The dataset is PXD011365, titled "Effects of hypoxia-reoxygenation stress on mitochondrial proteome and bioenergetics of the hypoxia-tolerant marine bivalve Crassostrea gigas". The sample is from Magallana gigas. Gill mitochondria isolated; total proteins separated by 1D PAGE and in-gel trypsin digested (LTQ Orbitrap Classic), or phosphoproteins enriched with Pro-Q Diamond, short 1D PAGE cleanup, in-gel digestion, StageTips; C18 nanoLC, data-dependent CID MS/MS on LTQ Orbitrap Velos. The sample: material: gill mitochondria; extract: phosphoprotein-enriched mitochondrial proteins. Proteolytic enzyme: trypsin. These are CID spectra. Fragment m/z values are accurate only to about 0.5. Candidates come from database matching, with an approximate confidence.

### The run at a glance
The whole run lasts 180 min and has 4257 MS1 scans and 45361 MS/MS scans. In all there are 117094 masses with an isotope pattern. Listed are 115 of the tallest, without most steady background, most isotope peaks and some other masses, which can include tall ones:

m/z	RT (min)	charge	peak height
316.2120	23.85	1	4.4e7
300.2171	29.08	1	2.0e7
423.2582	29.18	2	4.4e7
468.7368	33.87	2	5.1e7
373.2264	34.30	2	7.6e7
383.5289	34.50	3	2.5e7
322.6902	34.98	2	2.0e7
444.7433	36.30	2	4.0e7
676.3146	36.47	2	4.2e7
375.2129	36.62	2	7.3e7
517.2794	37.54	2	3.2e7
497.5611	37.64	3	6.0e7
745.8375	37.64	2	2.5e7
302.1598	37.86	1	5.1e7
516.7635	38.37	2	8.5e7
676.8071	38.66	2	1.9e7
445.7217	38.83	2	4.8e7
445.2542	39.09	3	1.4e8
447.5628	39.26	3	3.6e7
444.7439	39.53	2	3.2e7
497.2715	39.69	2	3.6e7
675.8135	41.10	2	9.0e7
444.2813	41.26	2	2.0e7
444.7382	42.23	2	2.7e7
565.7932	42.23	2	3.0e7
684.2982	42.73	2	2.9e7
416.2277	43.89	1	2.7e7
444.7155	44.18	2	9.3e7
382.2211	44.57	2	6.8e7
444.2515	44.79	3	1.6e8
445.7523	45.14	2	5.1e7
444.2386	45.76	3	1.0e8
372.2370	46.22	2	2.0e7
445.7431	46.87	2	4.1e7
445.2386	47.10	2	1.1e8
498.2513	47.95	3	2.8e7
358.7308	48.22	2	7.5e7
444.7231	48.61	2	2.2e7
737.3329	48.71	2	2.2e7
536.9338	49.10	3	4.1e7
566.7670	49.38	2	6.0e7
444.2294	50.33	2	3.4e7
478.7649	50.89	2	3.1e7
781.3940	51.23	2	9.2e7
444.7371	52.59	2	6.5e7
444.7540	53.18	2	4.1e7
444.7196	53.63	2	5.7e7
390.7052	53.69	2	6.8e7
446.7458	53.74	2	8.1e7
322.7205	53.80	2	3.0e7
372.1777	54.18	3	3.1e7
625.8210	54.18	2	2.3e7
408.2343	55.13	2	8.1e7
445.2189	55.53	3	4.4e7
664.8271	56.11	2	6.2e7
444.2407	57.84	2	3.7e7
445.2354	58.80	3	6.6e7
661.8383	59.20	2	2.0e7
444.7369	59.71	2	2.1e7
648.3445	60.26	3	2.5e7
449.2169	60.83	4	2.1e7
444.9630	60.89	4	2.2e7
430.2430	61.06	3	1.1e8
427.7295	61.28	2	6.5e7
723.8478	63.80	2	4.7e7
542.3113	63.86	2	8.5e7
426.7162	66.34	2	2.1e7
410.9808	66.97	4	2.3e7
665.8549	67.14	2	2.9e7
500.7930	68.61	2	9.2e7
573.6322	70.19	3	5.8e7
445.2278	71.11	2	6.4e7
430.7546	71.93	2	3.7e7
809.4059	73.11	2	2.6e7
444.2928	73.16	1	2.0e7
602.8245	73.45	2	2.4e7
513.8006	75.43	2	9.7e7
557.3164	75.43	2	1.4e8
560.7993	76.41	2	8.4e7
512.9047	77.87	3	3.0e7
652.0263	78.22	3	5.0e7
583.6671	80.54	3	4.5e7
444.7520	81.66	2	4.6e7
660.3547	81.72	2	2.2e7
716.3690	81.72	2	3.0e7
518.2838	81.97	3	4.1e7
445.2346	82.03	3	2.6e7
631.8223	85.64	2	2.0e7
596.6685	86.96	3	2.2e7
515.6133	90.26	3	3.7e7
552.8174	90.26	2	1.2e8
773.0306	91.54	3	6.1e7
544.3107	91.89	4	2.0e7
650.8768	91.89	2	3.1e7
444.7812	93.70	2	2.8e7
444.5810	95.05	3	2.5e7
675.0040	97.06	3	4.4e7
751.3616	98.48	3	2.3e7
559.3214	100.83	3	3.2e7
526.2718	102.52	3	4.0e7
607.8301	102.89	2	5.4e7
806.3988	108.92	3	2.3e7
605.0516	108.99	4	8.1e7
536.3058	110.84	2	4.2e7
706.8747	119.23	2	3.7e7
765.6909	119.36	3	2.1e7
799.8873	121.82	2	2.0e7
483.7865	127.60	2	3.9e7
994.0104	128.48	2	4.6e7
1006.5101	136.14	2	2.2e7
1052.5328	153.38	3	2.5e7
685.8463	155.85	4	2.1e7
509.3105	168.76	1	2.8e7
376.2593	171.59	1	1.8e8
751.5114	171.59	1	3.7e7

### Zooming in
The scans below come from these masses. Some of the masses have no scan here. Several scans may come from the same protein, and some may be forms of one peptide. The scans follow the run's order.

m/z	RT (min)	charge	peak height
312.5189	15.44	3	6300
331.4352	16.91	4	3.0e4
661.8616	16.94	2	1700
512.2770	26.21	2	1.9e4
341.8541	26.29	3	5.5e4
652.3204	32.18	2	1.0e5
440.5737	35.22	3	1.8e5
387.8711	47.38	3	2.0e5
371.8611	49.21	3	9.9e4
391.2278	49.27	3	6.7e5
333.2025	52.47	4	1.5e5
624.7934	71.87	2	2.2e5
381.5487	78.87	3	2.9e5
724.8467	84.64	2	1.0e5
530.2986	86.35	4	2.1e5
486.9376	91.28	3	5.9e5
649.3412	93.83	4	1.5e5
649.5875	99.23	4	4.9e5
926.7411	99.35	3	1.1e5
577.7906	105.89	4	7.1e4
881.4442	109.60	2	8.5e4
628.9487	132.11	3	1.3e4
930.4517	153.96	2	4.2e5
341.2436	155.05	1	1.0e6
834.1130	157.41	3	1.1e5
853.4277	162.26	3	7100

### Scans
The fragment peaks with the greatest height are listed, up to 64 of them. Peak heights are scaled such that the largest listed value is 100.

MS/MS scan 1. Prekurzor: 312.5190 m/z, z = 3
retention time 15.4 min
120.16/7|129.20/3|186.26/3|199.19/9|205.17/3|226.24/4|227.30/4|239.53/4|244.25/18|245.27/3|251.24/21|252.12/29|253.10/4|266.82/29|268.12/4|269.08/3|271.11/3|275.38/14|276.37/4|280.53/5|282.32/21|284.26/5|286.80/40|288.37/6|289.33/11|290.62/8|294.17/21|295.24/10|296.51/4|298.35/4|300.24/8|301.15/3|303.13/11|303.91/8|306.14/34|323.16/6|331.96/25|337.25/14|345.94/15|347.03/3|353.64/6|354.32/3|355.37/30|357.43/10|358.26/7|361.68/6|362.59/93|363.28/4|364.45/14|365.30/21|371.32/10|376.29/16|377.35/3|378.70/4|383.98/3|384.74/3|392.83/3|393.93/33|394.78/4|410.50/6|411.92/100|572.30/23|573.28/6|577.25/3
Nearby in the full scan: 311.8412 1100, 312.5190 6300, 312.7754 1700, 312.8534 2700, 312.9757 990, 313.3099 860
Sequences that fit:
* LLHPVSNR	highly likely, 95%
What each peak is: y7²⁺ at 411.92 | y5²⁺ at 286.80 | y6²⁺ at 355.37 | y5 at 572.30 | y3 at 376.29 | b3 at 364.45 | y2 at 289.33 | a2 at 199.19 | y5 isotope at 573.28 | b2 at 227.30 | y3 isotope at 377.35

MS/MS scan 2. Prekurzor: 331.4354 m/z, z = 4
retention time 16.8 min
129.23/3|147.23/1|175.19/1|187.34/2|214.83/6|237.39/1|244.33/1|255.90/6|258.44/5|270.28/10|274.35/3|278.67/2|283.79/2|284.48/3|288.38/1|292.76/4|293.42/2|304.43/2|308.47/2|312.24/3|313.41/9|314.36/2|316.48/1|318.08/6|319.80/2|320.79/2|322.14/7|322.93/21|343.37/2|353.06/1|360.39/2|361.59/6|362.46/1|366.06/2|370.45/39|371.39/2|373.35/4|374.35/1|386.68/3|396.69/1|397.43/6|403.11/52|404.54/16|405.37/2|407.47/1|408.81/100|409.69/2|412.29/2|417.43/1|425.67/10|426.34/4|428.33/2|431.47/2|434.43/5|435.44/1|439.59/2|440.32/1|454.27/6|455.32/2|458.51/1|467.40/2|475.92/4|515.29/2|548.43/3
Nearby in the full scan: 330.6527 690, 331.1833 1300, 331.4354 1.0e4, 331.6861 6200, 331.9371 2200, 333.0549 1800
Sequences that fit:
* VKDLQNDHVVR	almost certain, 99%
What each peak is: y10³⁺ at 408.81 | y6²⁺ at 370.45 | y7-NH3²⁺ or y7-H2O²⁺ at 425.67 | y5²⁺ at 313.41 | y7²⁺ at 434.43 | b8²⁺ at 475.92 | b5²⁺ at 292.76 | y3 at 373.35 | y9²⁺ at 548.43 | y3 isotope at 374.35

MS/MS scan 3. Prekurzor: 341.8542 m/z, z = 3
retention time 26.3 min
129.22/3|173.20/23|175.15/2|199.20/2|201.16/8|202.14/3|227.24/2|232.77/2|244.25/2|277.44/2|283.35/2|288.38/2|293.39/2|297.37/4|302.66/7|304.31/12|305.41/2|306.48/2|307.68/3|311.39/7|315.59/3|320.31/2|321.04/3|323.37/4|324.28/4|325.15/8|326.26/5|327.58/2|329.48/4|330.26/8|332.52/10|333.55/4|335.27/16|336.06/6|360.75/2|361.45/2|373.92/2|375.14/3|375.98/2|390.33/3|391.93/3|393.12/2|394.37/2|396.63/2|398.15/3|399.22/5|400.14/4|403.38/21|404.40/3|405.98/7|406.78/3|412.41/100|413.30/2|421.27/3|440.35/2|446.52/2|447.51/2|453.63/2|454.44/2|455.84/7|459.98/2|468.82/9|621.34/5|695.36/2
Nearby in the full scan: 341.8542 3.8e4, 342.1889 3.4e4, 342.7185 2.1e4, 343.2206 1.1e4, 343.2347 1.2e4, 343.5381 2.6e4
Sequences that fit:
* SIKYEVER	highly likely, 85%
What each peak is: y6²⁺ at 412.41 | a2 at 173.20 | y3 at 403.38 | y2 at 304.31 | y7²⁺ at 468.82 | b2 at 201.16 | b5 at 621.34 | b3 at 329.48 | y3 isotope at 404.40 | y1 at 175.15

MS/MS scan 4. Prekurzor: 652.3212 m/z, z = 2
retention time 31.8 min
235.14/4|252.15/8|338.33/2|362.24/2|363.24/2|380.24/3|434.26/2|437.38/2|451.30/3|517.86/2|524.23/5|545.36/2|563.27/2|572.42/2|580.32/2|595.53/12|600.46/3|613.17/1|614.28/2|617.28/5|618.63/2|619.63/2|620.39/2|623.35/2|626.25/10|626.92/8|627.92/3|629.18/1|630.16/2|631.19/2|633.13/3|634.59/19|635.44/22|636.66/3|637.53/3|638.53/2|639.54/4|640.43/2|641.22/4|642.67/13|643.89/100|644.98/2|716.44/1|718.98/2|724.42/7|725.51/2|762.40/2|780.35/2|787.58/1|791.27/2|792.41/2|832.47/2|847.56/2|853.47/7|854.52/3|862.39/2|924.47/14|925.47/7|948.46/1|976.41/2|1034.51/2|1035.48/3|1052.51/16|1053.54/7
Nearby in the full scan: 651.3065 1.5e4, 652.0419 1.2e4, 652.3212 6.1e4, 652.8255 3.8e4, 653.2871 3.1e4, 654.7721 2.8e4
Sequences that fit:
* NHQAESLSVYR	almost certain, 99%
What each peak is: y9 at 1052.51 | y8 at 924.47 | y10²⁺ at 595.53 | b2 at 252.15 | y7 at 853.47 | y9 isotope at 1053.54 | y6 at 724.42 | y8 isotope at 925.47 | y4 at 524.23 | b2-NH3 at 235.14 | y5 at 637.53 | b3 at 380.24 | b4 at 451.30 | y7 isotope at 854.52 | y9-NH3 at 1035.48 | b3-NH3 at 363.24 | b5 at 580.32 | y6 isotope at 725.51 | b5-NH3 at 563.27 | y5 isotope at 638.53 | b7 at 780.35

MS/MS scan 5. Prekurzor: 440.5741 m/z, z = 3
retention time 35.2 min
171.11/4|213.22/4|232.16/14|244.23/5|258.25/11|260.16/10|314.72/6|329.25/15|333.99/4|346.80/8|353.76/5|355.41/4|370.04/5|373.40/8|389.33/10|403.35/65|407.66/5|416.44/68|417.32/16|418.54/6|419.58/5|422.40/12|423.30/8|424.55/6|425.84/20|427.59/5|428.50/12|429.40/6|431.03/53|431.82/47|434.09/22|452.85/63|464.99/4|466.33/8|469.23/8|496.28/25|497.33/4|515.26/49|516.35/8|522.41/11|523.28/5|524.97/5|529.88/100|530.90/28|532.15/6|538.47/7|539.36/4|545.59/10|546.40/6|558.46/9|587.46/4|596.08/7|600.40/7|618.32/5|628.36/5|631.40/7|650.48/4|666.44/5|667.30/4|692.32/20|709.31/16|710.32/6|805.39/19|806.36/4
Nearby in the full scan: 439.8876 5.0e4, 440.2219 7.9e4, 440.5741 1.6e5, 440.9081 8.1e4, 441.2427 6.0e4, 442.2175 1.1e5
Sequences that fit:
* SRPTSYIVSPGR	almost certain, 99%
What each peak is: y10-H2O²⁺ at 529.88 | b7²⁺ at 403.35 | b8²⁺ at 452.85 | y5 at 515.26 | b9²⁺ at 496.28 | b6 at 692.32 | b7 at 805.39 | y3 at 329.25 | y2 at 232.16 | y5²⁺ at 258.25 | y5 isotope at 516.35 | b6²⁺ at 346.80 | y6²⁺ at 314.72 | y6 at 628.36 | b2 at 244.23 | b7 isotope at 806.36

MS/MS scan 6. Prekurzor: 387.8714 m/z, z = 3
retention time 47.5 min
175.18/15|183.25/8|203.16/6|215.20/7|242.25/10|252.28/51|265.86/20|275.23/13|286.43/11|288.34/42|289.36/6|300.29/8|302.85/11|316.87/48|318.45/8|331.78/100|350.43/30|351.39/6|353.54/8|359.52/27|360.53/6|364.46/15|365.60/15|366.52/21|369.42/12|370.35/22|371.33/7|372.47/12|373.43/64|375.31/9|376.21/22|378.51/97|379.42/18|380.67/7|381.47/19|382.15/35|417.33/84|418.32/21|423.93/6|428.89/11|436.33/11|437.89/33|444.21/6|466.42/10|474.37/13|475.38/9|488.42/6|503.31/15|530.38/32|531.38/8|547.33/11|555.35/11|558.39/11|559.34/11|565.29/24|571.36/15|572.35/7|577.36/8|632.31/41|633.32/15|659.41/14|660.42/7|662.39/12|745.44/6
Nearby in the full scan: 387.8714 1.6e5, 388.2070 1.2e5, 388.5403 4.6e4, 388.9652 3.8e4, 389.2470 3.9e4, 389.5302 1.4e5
Sequences that fit:
* HHLDELELR	almost certain, 99%
What each peak is: y3 at 417.33 | b6²⁺ at 373.43 | b4²⁺ at 252.28 | b5²⁺ at 316.87 | y2 at 288.34 | b5 at 632.31 | precursor-H2O³⁺ at 382.15 | b7²⁺ at 437.89 | y4 at 530.38 | y3 isotope at 418.32 | y4²⁺ at 265.86 | b5 isotope at 633.32 | y1 at 175.18 | b4 at 503.31 | y5 at 659.41 | b2 at 275.23 | b7-H2O²⁺ at 428.89 | y4 isotope at 531.38 | y5 isotope at 660.42 | y7²⁺ at 444.21 | b6 at 745.44

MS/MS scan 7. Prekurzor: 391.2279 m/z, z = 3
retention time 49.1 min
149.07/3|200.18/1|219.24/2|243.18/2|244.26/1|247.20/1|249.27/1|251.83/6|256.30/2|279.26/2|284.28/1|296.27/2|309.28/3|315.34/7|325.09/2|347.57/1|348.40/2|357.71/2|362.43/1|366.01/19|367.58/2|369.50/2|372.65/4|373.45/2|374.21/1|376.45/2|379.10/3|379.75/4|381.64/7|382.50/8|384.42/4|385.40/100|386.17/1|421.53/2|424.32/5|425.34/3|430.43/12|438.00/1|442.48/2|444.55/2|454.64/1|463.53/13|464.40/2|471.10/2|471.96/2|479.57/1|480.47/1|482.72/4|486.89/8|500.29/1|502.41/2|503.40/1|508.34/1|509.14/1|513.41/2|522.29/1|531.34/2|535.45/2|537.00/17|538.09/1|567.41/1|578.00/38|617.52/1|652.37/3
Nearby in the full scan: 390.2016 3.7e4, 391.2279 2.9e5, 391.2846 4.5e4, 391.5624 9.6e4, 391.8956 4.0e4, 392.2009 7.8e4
Sequences that fit:
* QALEIDINKK	highly likely, 90%
What each peak is: precursor-H2O³⁺ at 385.40 | y6²⁺ at 366.01 | y7²⁺ at 430.43 | y8²⁺ at 486.89 | y5²⁺ at 309.28 | b6-H2O at 652.37

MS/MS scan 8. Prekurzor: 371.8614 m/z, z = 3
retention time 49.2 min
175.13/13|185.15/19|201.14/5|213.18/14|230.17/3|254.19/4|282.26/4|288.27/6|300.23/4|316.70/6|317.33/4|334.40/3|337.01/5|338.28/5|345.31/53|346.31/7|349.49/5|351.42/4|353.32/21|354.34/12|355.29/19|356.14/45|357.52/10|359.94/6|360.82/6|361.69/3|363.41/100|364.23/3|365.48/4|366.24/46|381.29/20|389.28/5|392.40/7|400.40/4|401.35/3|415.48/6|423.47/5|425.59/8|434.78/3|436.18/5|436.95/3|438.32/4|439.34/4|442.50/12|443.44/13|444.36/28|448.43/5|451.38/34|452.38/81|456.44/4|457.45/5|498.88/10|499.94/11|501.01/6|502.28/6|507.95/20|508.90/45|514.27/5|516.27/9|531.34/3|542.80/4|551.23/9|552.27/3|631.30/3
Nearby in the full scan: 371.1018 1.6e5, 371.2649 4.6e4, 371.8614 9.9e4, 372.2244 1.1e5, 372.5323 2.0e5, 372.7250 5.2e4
Sequences that fit: not identified

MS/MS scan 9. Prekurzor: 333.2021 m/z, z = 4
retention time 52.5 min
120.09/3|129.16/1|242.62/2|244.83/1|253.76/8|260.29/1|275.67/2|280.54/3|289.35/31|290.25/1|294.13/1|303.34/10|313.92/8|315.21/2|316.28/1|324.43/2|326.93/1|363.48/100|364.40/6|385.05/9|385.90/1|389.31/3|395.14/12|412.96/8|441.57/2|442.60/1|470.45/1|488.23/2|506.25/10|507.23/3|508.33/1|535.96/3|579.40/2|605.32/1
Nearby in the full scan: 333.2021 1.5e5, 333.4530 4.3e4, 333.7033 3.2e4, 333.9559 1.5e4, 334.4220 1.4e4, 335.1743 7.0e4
Sequences that fit:
* FKDDVVRPILK	almost certain, 99%
What each peak is: y6²⁺ at 363.48 | y10³⁺ at 395.14 | b4 at 506.25 | b5²⁺ at 303.34 | y7²⁺ at 412.96 | y5²⁺ or y8³⁺ at 313.92 | b4²⁺ at 253.76 | b9²⁺ at 535.96 | b4 isotope at 507.23 | y6³⁺ at 242.62

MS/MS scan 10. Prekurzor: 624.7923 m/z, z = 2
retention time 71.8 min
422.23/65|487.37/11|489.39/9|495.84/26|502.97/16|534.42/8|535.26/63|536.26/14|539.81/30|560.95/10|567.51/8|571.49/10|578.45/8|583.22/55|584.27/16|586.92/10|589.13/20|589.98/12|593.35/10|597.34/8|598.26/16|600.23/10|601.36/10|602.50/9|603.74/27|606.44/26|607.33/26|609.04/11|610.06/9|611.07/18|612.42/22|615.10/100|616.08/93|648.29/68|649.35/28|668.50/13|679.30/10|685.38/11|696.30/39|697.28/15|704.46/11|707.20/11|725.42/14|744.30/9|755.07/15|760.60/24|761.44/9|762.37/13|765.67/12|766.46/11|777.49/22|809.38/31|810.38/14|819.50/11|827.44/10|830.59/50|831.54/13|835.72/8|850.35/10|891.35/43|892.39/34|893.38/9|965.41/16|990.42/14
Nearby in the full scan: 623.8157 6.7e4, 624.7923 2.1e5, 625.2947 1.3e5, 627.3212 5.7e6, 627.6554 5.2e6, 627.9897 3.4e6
Sequences that fit:
* EEVNELLC(cam)DK	almost certain, 98%
What each peak is: y5 at 648.29 | y3 at 422.23 | y4 at 535.26 | b5-H2O at 583.22 | y7 at 891.35 | b6-H2O at 696.30 | b7-H2O at 809.38 | y5 isotope at 649.35 | y6 at 777.49 | y4 isotope at 536.26 | y8 at 990.42 | b5 at 601.36 | b7 at 827.44

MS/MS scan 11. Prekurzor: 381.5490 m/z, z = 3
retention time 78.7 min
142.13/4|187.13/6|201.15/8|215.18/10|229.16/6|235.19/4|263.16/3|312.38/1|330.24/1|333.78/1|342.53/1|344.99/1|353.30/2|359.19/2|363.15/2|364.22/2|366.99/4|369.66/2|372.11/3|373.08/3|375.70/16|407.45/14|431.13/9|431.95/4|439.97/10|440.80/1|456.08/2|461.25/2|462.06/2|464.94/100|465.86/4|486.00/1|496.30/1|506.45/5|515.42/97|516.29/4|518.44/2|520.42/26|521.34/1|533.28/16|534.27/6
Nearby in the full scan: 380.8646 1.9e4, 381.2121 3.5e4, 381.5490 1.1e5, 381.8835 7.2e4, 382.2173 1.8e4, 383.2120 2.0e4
Sequences that fit:
* ITDFGLHALR	almost certain, 99%
What each peak is: y8²⁺ at 464.94 | y9²⁺ at 515.42 | precursor-H2O³⁺ at 375.70 | y7²⁺ at 407.45 | b2 at 215.18 | a2 at 187.13

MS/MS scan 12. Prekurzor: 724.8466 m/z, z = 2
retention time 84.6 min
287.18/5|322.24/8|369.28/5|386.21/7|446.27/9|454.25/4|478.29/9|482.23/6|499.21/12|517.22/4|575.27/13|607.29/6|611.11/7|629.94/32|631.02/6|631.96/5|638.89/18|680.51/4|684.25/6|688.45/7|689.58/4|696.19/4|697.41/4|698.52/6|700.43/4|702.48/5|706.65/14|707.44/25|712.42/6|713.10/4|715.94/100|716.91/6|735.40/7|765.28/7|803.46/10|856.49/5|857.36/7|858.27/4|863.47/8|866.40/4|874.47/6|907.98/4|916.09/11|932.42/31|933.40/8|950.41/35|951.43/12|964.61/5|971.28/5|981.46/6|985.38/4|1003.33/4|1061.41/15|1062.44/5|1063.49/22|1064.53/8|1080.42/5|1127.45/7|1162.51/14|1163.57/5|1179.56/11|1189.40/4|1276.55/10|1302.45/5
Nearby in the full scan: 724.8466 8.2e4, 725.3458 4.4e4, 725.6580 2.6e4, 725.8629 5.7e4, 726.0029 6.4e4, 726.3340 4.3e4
Sequences that fit:
* TANTEEDIEWIK	almost certain, 99%
What each peak is: precursor-H2O²⁺ at 715.94 | y10-H2O²⁺ at 629.94 | y7 at 932.42 | y10²⁺ at 638.89 | y8 at 1061.41 | y9 at 1162.51 | y4 at 575.27 | b5-H2O at 499.21 | y6 at 803.46 | y10 at 1276.55 | y3 at 446.27 | y7 isotope at 933.40 | y5 at 688.45 | b8-NH3 at 857.36 | b8 at 874.47 | b11 at 1302.45 | y8 isotope at 1062.44 | y9 isotope at 1163.57 | b3 at 287.18 | b9 at 1003.33 | b8-NH3 isotope at 858.27 | y5 isotope at 689.58 | b10 at 1189.40 | b9-H2O at 985.38 | b5 at 517.22

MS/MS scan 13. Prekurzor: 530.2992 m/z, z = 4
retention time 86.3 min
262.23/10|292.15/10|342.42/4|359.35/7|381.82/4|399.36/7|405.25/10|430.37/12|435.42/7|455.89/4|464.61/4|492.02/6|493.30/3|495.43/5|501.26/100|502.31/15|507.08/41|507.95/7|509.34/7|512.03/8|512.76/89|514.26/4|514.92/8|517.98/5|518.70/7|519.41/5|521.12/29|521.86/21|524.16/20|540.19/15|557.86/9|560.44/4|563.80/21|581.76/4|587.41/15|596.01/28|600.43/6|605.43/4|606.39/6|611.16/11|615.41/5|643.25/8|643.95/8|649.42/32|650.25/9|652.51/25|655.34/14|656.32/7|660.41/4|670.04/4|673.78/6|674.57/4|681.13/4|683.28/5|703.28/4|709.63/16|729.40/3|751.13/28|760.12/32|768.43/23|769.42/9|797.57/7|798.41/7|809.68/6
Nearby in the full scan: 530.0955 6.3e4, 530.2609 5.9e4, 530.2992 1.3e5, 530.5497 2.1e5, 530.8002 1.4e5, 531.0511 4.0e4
Sequences that fit:
* LREHIIGQDGAINTVAAAIR	almost certain, 99%
What each peak is: y5 at 501.26 | b14³⁺ at 507.08 | b14²⁺ at 760.12 | b5 at 649.42 | b11²⁺ at 596.01 | b14-H2O²⁺ at 751.13 | b12²⁺ at 652.51 | b16³⁺ at 563.80 | b13²⁺ at 709.63 | y5 isotope at 502.31 | b15³⁺ at 540.19 | y4 at 430.37 | b18³⁺ or y18-H2O³⁺ at 611.16 | b5 isotope at 650.25 | y3 at 359.35 | b3 at 399.36 | y6 at 600.43

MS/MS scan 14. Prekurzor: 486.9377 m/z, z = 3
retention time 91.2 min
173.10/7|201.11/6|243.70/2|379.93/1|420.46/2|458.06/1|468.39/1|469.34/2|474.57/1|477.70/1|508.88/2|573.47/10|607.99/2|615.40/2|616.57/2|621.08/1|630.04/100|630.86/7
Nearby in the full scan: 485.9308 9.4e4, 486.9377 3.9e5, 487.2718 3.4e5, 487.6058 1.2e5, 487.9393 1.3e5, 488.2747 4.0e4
Sequences that fit:
* SLLEC(cam)LKEPTLR	highly likely, 90%
What each peak is: y10²⁺ at 630.04 | y9²⁺ at 573.47 | a2 at 173.10 | b2 at 201.11

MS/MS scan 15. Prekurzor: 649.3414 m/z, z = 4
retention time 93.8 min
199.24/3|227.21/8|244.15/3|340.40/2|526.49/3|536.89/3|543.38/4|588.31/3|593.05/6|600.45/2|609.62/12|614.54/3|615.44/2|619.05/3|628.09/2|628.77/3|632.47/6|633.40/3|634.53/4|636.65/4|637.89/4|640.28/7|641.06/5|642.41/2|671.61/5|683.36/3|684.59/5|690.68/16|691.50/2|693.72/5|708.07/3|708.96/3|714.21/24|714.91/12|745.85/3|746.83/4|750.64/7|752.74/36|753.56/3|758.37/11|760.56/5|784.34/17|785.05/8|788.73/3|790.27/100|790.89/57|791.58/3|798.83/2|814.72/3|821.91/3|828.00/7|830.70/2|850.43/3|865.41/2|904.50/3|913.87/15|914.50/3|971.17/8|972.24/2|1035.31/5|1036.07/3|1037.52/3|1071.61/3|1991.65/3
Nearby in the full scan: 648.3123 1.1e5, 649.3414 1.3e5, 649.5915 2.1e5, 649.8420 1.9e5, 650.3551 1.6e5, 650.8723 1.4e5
Sequences that fit:
* LLLDAGADPTLENVNGHKPIDYTK	almost certain, 99%
What each peak is: y22³⁺ at 790.27 | y21³⁺ at 752.74 | y20³⁺ at 714.21 | y22-H2O³⁺ at 784.34 | y19³⁺ or b20³⁺ at 690.68 | y16²⁺ at 913.87 | y16³⁺ at 609.62 | y13²⁺ at 758.37 | y17²⁺ at 971.17 | b2 at 227.21 | y23³⁺ at 828.00 | a2 at 199.24 | y14²⁺ at 814.72 | y16-H2O²⁺ at 904.50 | b3 at 340.40

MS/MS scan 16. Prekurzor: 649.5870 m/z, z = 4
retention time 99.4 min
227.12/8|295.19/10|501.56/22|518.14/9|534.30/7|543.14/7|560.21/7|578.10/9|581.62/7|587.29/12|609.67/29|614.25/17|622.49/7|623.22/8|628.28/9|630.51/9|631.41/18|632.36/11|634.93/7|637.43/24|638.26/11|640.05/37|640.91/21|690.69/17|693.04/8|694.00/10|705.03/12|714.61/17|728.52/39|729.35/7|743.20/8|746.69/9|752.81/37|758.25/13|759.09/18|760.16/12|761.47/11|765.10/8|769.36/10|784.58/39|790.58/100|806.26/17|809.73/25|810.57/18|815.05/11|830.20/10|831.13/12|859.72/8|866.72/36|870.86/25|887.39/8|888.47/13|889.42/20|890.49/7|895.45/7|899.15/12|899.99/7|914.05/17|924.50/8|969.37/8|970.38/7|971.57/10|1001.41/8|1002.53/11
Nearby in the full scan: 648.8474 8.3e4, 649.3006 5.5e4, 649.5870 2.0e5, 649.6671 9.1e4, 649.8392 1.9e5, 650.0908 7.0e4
Compared with scan 15, this peptide measures about 0.98 Da heavier. Shared peaks include that scan's b2, y13²⁺, y14²⁺, y16²⁺, y17²⁺, y20³⁺, y21³⁺ and y22³⁺.
Sequences that fit:
* LLLDAGADPTLENVN(deam)GHKPIDYTK	highly likely, 85%
* LLLDAGADPTLEN(deam)VNGHKPIDYTK	less likely, 5%
What each peak is under the best match: y22³⁺ at 790.58 | y21³⁺ at 752.81 | b17²⁺ at 866.72 | y8²⁺ at 501.56 | y16²⁺ at 914.05 | y20³⁺ at 714.61 | y13²⁺ at 758.25 | y10²⁺ at 587.29 | y14²⁺ at 815.05 | y12²⁺ at 694.00 | y17²⁺ at 971.57 | b8 or b15²⁺ at 769.36 | y8 at 1001.41 | b2 at 227.12

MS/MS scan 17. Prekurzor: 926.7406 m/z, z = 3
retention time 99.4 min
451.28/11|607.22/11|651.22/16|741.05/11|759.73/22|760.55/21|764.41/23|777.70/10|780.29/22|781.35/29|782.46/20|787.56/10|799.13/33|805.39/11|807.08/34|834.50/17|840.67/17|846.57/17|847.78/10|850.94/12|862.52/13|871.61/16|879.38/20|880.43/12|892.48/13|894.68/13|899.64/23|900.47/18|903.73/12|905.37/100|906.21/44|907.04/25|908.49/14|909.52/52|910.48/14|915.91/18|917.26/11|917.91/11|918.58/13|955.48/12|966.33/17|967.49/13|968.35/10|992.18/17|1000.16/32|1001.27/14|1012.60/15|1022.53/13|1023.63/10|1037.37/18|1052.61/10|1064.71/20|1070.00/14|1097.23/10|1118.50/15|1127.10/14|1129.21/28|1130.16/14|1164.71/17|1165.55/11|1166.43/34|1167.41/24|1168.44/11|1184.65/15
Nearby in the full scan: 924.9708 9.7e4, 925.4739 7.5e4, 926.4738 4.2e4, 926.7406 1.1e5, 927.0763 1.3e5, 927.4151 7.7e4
Sequences that fit: none found

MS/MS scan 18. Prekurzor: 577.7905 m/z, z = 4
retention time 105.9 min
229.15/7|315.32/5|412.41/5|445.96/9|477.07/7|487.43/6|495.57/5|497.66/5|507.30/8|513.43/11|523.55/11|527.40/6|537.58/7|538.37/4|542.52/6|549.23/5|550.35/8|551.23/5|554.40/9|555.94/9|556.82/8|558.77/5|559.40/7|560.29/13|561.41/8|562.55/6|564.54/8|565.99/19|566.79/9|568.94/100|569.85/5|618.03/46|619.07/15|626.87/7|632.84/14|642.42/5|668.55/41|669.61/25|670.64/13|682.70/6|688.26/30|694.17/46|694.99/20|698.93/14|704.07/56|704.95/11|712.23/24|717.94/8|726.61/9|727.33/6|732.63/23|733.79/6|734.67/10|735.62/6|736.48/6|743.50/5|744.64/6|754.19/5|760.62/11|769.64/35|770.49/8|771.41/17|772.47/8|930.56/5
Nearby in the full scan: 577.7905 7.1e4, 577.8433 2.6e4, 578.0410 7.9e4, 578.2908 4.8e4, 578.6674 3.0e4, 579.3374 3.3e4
Sequences that fit:
* IDALNDEMATPLHIAAAYNHK	almost certain, 99%
What each peak is: y13²⁺ at 704.07 | y11²⁺ at 618.03 | y19³⁺ at 694.17 | y12²⁺ at 668.55 | y14²⁺ at 769.64 | y20³⁺ at 732.63 | b7 at 771.41 | y17³⁺ at 632.84 | y14-H2O²⁺ at 760.62 | y12³⁺ at 445.96 | b7 isotope at 772.47 | b2 at 229.15 | b5 at 527.40 | b6 at 642.42

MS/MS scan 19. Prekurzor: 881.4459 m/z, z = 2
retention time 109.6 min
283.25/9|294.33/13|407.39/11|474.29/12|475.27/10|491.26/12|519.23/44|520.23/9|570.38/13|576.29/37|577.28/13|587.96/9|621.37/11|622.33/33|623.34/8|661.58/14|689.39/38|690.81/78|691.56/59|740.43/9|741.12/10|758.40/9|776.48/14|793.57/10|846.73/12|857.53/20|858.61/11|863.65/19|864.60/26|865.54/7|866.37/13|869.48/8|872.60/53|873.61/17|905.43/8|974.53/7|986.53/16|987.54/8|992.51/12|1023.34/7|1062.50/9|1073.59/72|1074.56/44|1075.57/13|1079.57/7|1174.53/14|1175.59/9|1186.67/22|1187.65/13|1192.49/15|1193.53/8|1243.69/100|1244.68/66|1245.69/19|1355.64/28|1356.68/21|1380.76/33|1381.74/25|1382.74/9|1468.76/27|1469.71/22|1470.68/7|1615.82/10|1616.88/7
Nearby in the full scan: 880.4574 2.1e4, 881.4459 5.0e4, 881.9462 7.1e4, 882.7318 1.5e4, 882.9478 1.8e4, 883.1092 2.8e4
Sequences that fit: not identified

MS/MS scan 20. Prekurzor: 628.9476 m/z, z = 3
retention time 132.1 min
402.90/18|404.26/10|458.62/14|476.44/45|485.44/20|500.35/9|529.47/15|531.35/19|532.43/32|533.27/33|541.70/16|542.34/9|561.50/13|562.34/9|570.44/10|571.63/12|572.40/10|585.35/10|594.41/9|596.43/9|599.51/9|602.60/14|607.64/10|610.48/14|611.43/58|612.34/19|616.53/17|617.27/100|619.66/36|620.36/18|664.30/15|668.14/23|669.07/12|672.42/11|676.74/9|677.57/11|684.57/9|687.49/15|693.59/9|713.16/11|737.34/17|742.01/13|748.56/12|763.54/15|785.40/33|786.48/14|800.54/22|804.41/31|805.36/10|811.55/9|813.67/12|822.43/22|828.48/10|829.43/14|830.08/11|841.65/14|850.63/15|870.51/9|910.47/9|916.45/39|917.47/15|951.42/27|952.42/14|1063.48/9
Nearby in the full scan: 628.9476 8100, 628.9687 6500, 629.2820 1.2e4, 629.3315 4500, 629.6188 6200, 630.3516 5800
Sequences that fit:
* VRWDDIMFGTMENDR	almost certain, 99%
What each peak is: b10²⁺ at 611.43 | b7 at 916.45 | b6 at 785.40 | y4 at 533.27 | b8²⁺ at 532.43 | y7 at 822.43 | y8²⁺ at 485.44 | y5 at 664.30 | b7 isotope at 917.47 | b6 isotope at 786.48 | b5 at 672.42 | y3 at 404.26 | b8 at 1063.48 | b11²⁺ at 676.74

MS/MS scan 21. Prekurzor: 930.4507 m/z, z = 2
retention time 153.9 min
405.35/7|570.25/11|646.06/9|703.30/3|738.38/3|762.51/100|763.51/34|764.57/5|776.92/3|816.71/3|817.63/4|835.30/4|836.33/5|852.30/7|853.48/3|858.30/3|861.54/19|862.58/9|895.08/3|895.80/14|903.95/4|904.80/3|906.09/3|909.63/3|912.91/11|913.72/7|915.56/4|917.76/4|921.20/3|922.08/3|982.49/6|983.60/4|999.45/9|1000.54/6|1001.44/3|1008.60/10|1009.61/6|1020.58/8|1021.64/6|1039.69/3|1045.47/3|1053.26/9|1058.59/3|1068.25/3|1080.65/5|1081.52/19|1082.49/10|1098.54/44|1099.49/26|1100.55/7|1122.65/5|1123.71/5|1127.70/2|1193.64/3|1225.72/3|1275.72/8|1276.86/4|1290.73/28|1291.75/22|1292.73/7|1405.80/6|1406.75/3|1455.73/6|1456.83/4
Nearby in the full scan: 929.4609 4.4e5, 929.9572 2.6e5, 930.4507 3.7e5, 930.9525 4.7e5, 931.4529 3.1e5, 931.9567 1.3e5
Sequences that fit:
* SGYFDPANFVPFIETR	almost certain, 99%
What each peak is: y6 at 762.51 | b10 at 1098.54 | y6 isotope at 763.51 | y11 at 1290.73 | b10 isotope at 1099.49 | y11 isotope at 1291.75 | b10-NH3 at 1081.52 | y7 at 861.54 | b5 at 570.25 | y8 at 1008.60 | b10-NH3 isotope at 1082.49 | y7 isotope at 862.58 | b9 at 999.45 | y11²⁺ at 646.06 | y3 at 405.35 | b8 at 852.30 | y12 at 1405.80 | b9 isotope at 1000.54 | b13 at 1455.73 | y8 isotope at 1009.61 | b9-NH3 at 982.49 | y9 at 1122.65 | b10-H2O at 1080.65 | b8-NH3 at 835.30 | b13 isotope at 1456.83 | b9-NH3 isotope at 983.60 | b7 at 738.38 | y13²⁺ at 776.92 | y12 isotope at 1406.75 | b8 isotope at 853.48 | y10 at 1193.64

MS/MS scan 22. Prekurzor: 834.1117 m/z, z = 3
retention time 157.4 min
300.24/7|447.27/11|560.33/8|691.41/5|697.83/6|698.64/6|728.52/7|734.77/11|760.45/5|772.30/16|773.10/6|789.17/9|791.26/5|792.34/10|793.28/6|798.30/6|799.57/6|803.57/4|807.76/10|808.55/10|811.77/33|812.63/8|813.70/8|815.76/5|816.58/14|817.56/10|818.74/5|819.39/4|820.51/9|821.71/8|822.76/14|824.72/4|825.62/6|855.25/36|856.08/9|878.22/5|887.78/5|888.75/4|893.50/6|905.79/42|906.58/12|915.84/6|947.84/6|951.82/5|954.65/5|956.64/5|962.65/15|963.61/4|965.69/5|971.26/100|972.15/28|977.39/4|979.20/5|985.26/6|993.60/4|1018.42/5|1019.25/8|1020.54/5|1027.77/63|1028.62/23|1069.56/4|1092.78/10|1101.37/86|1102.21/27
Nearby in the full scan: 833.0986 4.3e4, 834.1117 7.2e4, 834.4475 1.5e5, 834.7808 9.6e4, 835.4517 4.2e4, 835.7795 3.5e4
Sequences that fit:
* DAIFIMTSNLASEVIASHALQLR	highly likely, 90%
What each peak is: y18²⁺ at 971.26 | y20²⁺ at 1101.37 | y19²⁺ at 1027.77 | y17²⁺ at 905.79 | y16²⁺ at 855.25 | y15²⁺ at 811.77 | y21³⁺ at 772.30 | b4 at 447.27 | y20³⁺ at 734.77 | b7 at 792.34 | b5 at 560.33 | b3 at 300.24 | b7 isotope at 793.28 | b6 at 691.41 | b9 at 993.60

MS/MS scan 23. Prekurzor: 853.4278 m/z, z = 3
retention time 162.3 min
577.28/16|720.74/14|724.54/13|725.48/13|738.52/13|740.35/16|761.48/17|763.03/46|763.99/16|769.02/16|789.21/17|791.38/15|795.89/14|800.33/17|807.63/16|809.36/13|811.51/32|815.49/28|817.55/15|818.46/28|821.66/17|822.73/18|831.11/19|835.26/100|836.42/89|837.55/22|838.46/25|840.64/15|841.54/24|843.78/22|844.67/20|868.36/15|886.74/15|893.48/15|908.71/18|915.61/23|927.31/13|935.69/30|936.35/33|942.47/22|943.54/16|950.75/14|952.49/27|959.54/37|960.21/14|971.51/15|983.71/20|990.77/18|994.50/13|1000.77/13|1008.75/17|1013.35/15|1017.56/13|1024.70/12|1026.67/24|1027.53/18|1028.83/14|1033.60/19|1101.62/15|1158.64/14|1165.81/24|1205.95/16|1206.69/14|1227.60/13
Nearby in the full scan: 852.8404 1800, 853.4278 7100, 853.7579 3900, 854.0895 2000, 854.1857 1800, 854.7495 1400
Sequences that fit:
* TVVSDLLSAFPGIDEAMSFAEVMK selected as M+1	highly likely, 90%
What each peak is: y14²⁺ at 763.03 | y7 at 811.51 | b8 at 815.49 | b20²⁺ at 1026.67 | y17²⁺ at 915.61 | y8 at 942.47 | b10 at 1033.60 | y5 at 577.28 | y8 isotope at 943.54 | y9 at 1013.35 | y19²⁺ at 1028.83 | y6 at 724.54

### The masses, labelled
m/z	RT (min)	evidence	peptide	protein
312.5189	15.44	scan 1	LLHPVSNR	Phosphatidylinositol 3-kinase regulatory subunit alpha (K1QRS6)
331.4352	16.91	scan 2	VKDLQNDHVVR	Guanylate cyclase (K1QPS4)
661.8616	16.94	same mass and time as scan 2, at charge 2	VKDLQNDHVVR	Guanylate cyclase (K1QPS4)
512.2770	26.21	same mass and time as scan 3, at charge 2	SIKYEVER	Caseinolytic peptidase B-like protein (A0A8W8KT93)
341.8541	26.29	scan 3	SIKYEVER	Caseinolytic peptidase B-like protein (A0A8W8KT93)
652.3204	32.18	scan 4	NHQAESLSVYR	Phosphatidylinositol 3-kinase regulatory subunit alpha (K1QRS6)
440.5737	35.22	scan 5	SRPTSYIVSPGR	non-specific protein-tyrosine kinase (K1P9Y6)
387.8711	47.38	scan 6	HHLDELELR	Mitochondria-eating protein (K1R4F5)
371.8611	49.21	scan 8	unlabelled	-
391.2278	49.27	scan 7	QALEIDINKK	Phosphatidylinositol 3-kinase regulatory subunit alpha (K1QRS6)
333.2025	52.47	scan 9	FKDDVVRPILK	Caseinolytic peptidase B-like protein (A0A8W8KT93)
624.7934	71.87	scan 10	EEVNELLC(cam)DK	Phosphatidylinositol 3-kinase regulatory subunit alpha (K1QRS6)
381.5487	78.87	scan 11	ITDFGLHALR	Guanylate cyclase (K1QPS4)
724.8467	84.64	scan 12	TANTEEDIEWIK	Mitochondrial assembly of ribosomal large subunit protein 1 (A0A8W8KZU0)
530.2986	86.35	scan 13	LREHIIGQDGAINTVAAAIR	Caseinolytic peptidase B-like protein (A0A8W8KT93)
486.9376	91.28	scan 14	SLLEC(cam)LKEPTLR	non-specific protein-tyrosine kinase (K1P9Y6)
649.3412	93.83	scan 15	LLLDAGADPTLENVNGHKPIDYTK	Caseinolytic peptidase B-like protein (A0A8W8KT93)
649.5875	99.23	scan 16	LLLDAGADPTLENVN(deam)GHKPIDYTK (site uncertain)	Caseinolytic peptidase B-like protein (A0A8W8KT93)
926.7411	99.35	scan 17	unlabelled	-
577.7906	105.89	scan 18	IDALNDEMATPLHIAAAYNHK	Ion transport domain-containing protein (A0A8W8JLH0)
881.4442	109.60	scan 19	unlabelled	-
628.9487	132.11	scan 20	VRWDDIMFGTMENDR	Guanylate cyclase (K1QPS4)
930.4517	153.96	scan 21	SGYFDPANFVPFIETR	non-specific protein-tyrosine kinase (K1P9Y6)
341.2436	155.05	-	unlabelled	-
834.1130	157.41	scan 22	DAIFIMTSNLASEVIASHALQLR	Caseinolytic peptidase B-like protein (A0A8W8KT93)
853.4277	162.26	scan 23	TVVSDLLSAFPGIDEAMSFAEVMK selected as M+1	ATPase ASNA1 homolog (A0A8W8K577)

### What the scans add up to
- Scans 1, 4, 7 and 10: 4 peptides of Phosphatidylinositol 3-kinase regulatory subunit alpha (CGI_10026383, K1QRS6, Magallana gigas). These scans cover residues 314-324, 517-526, 598-605 and 709-718 of its 900 residues.
- Scans 2, 11 and 20: 3 peptides of Guanylate cyclase (CGI_10024000, K1QPS4, Magallana gigas). These scans cover residues 474-488, 561-571 and 650-659 of its 1060 residues.
- Scans 3, 9, 13, 15, 16 and 22: 5 peptides of Caseinolytic peptidase B-like protein (A0A8W8KT93, Magallana gigas). These scans cover residues 204-227, 263-282, 408-430, 460-470 and 541-548 of its 622 residues.
- Scans 5, 14 and 21: 3 peptides of non-specific protein-tyrosine kinase (CGI_10014126, K1P9Y6, Magallana gigas). These scans cover residues 160-171, 265-276 and 500-515 of its 1593 residues.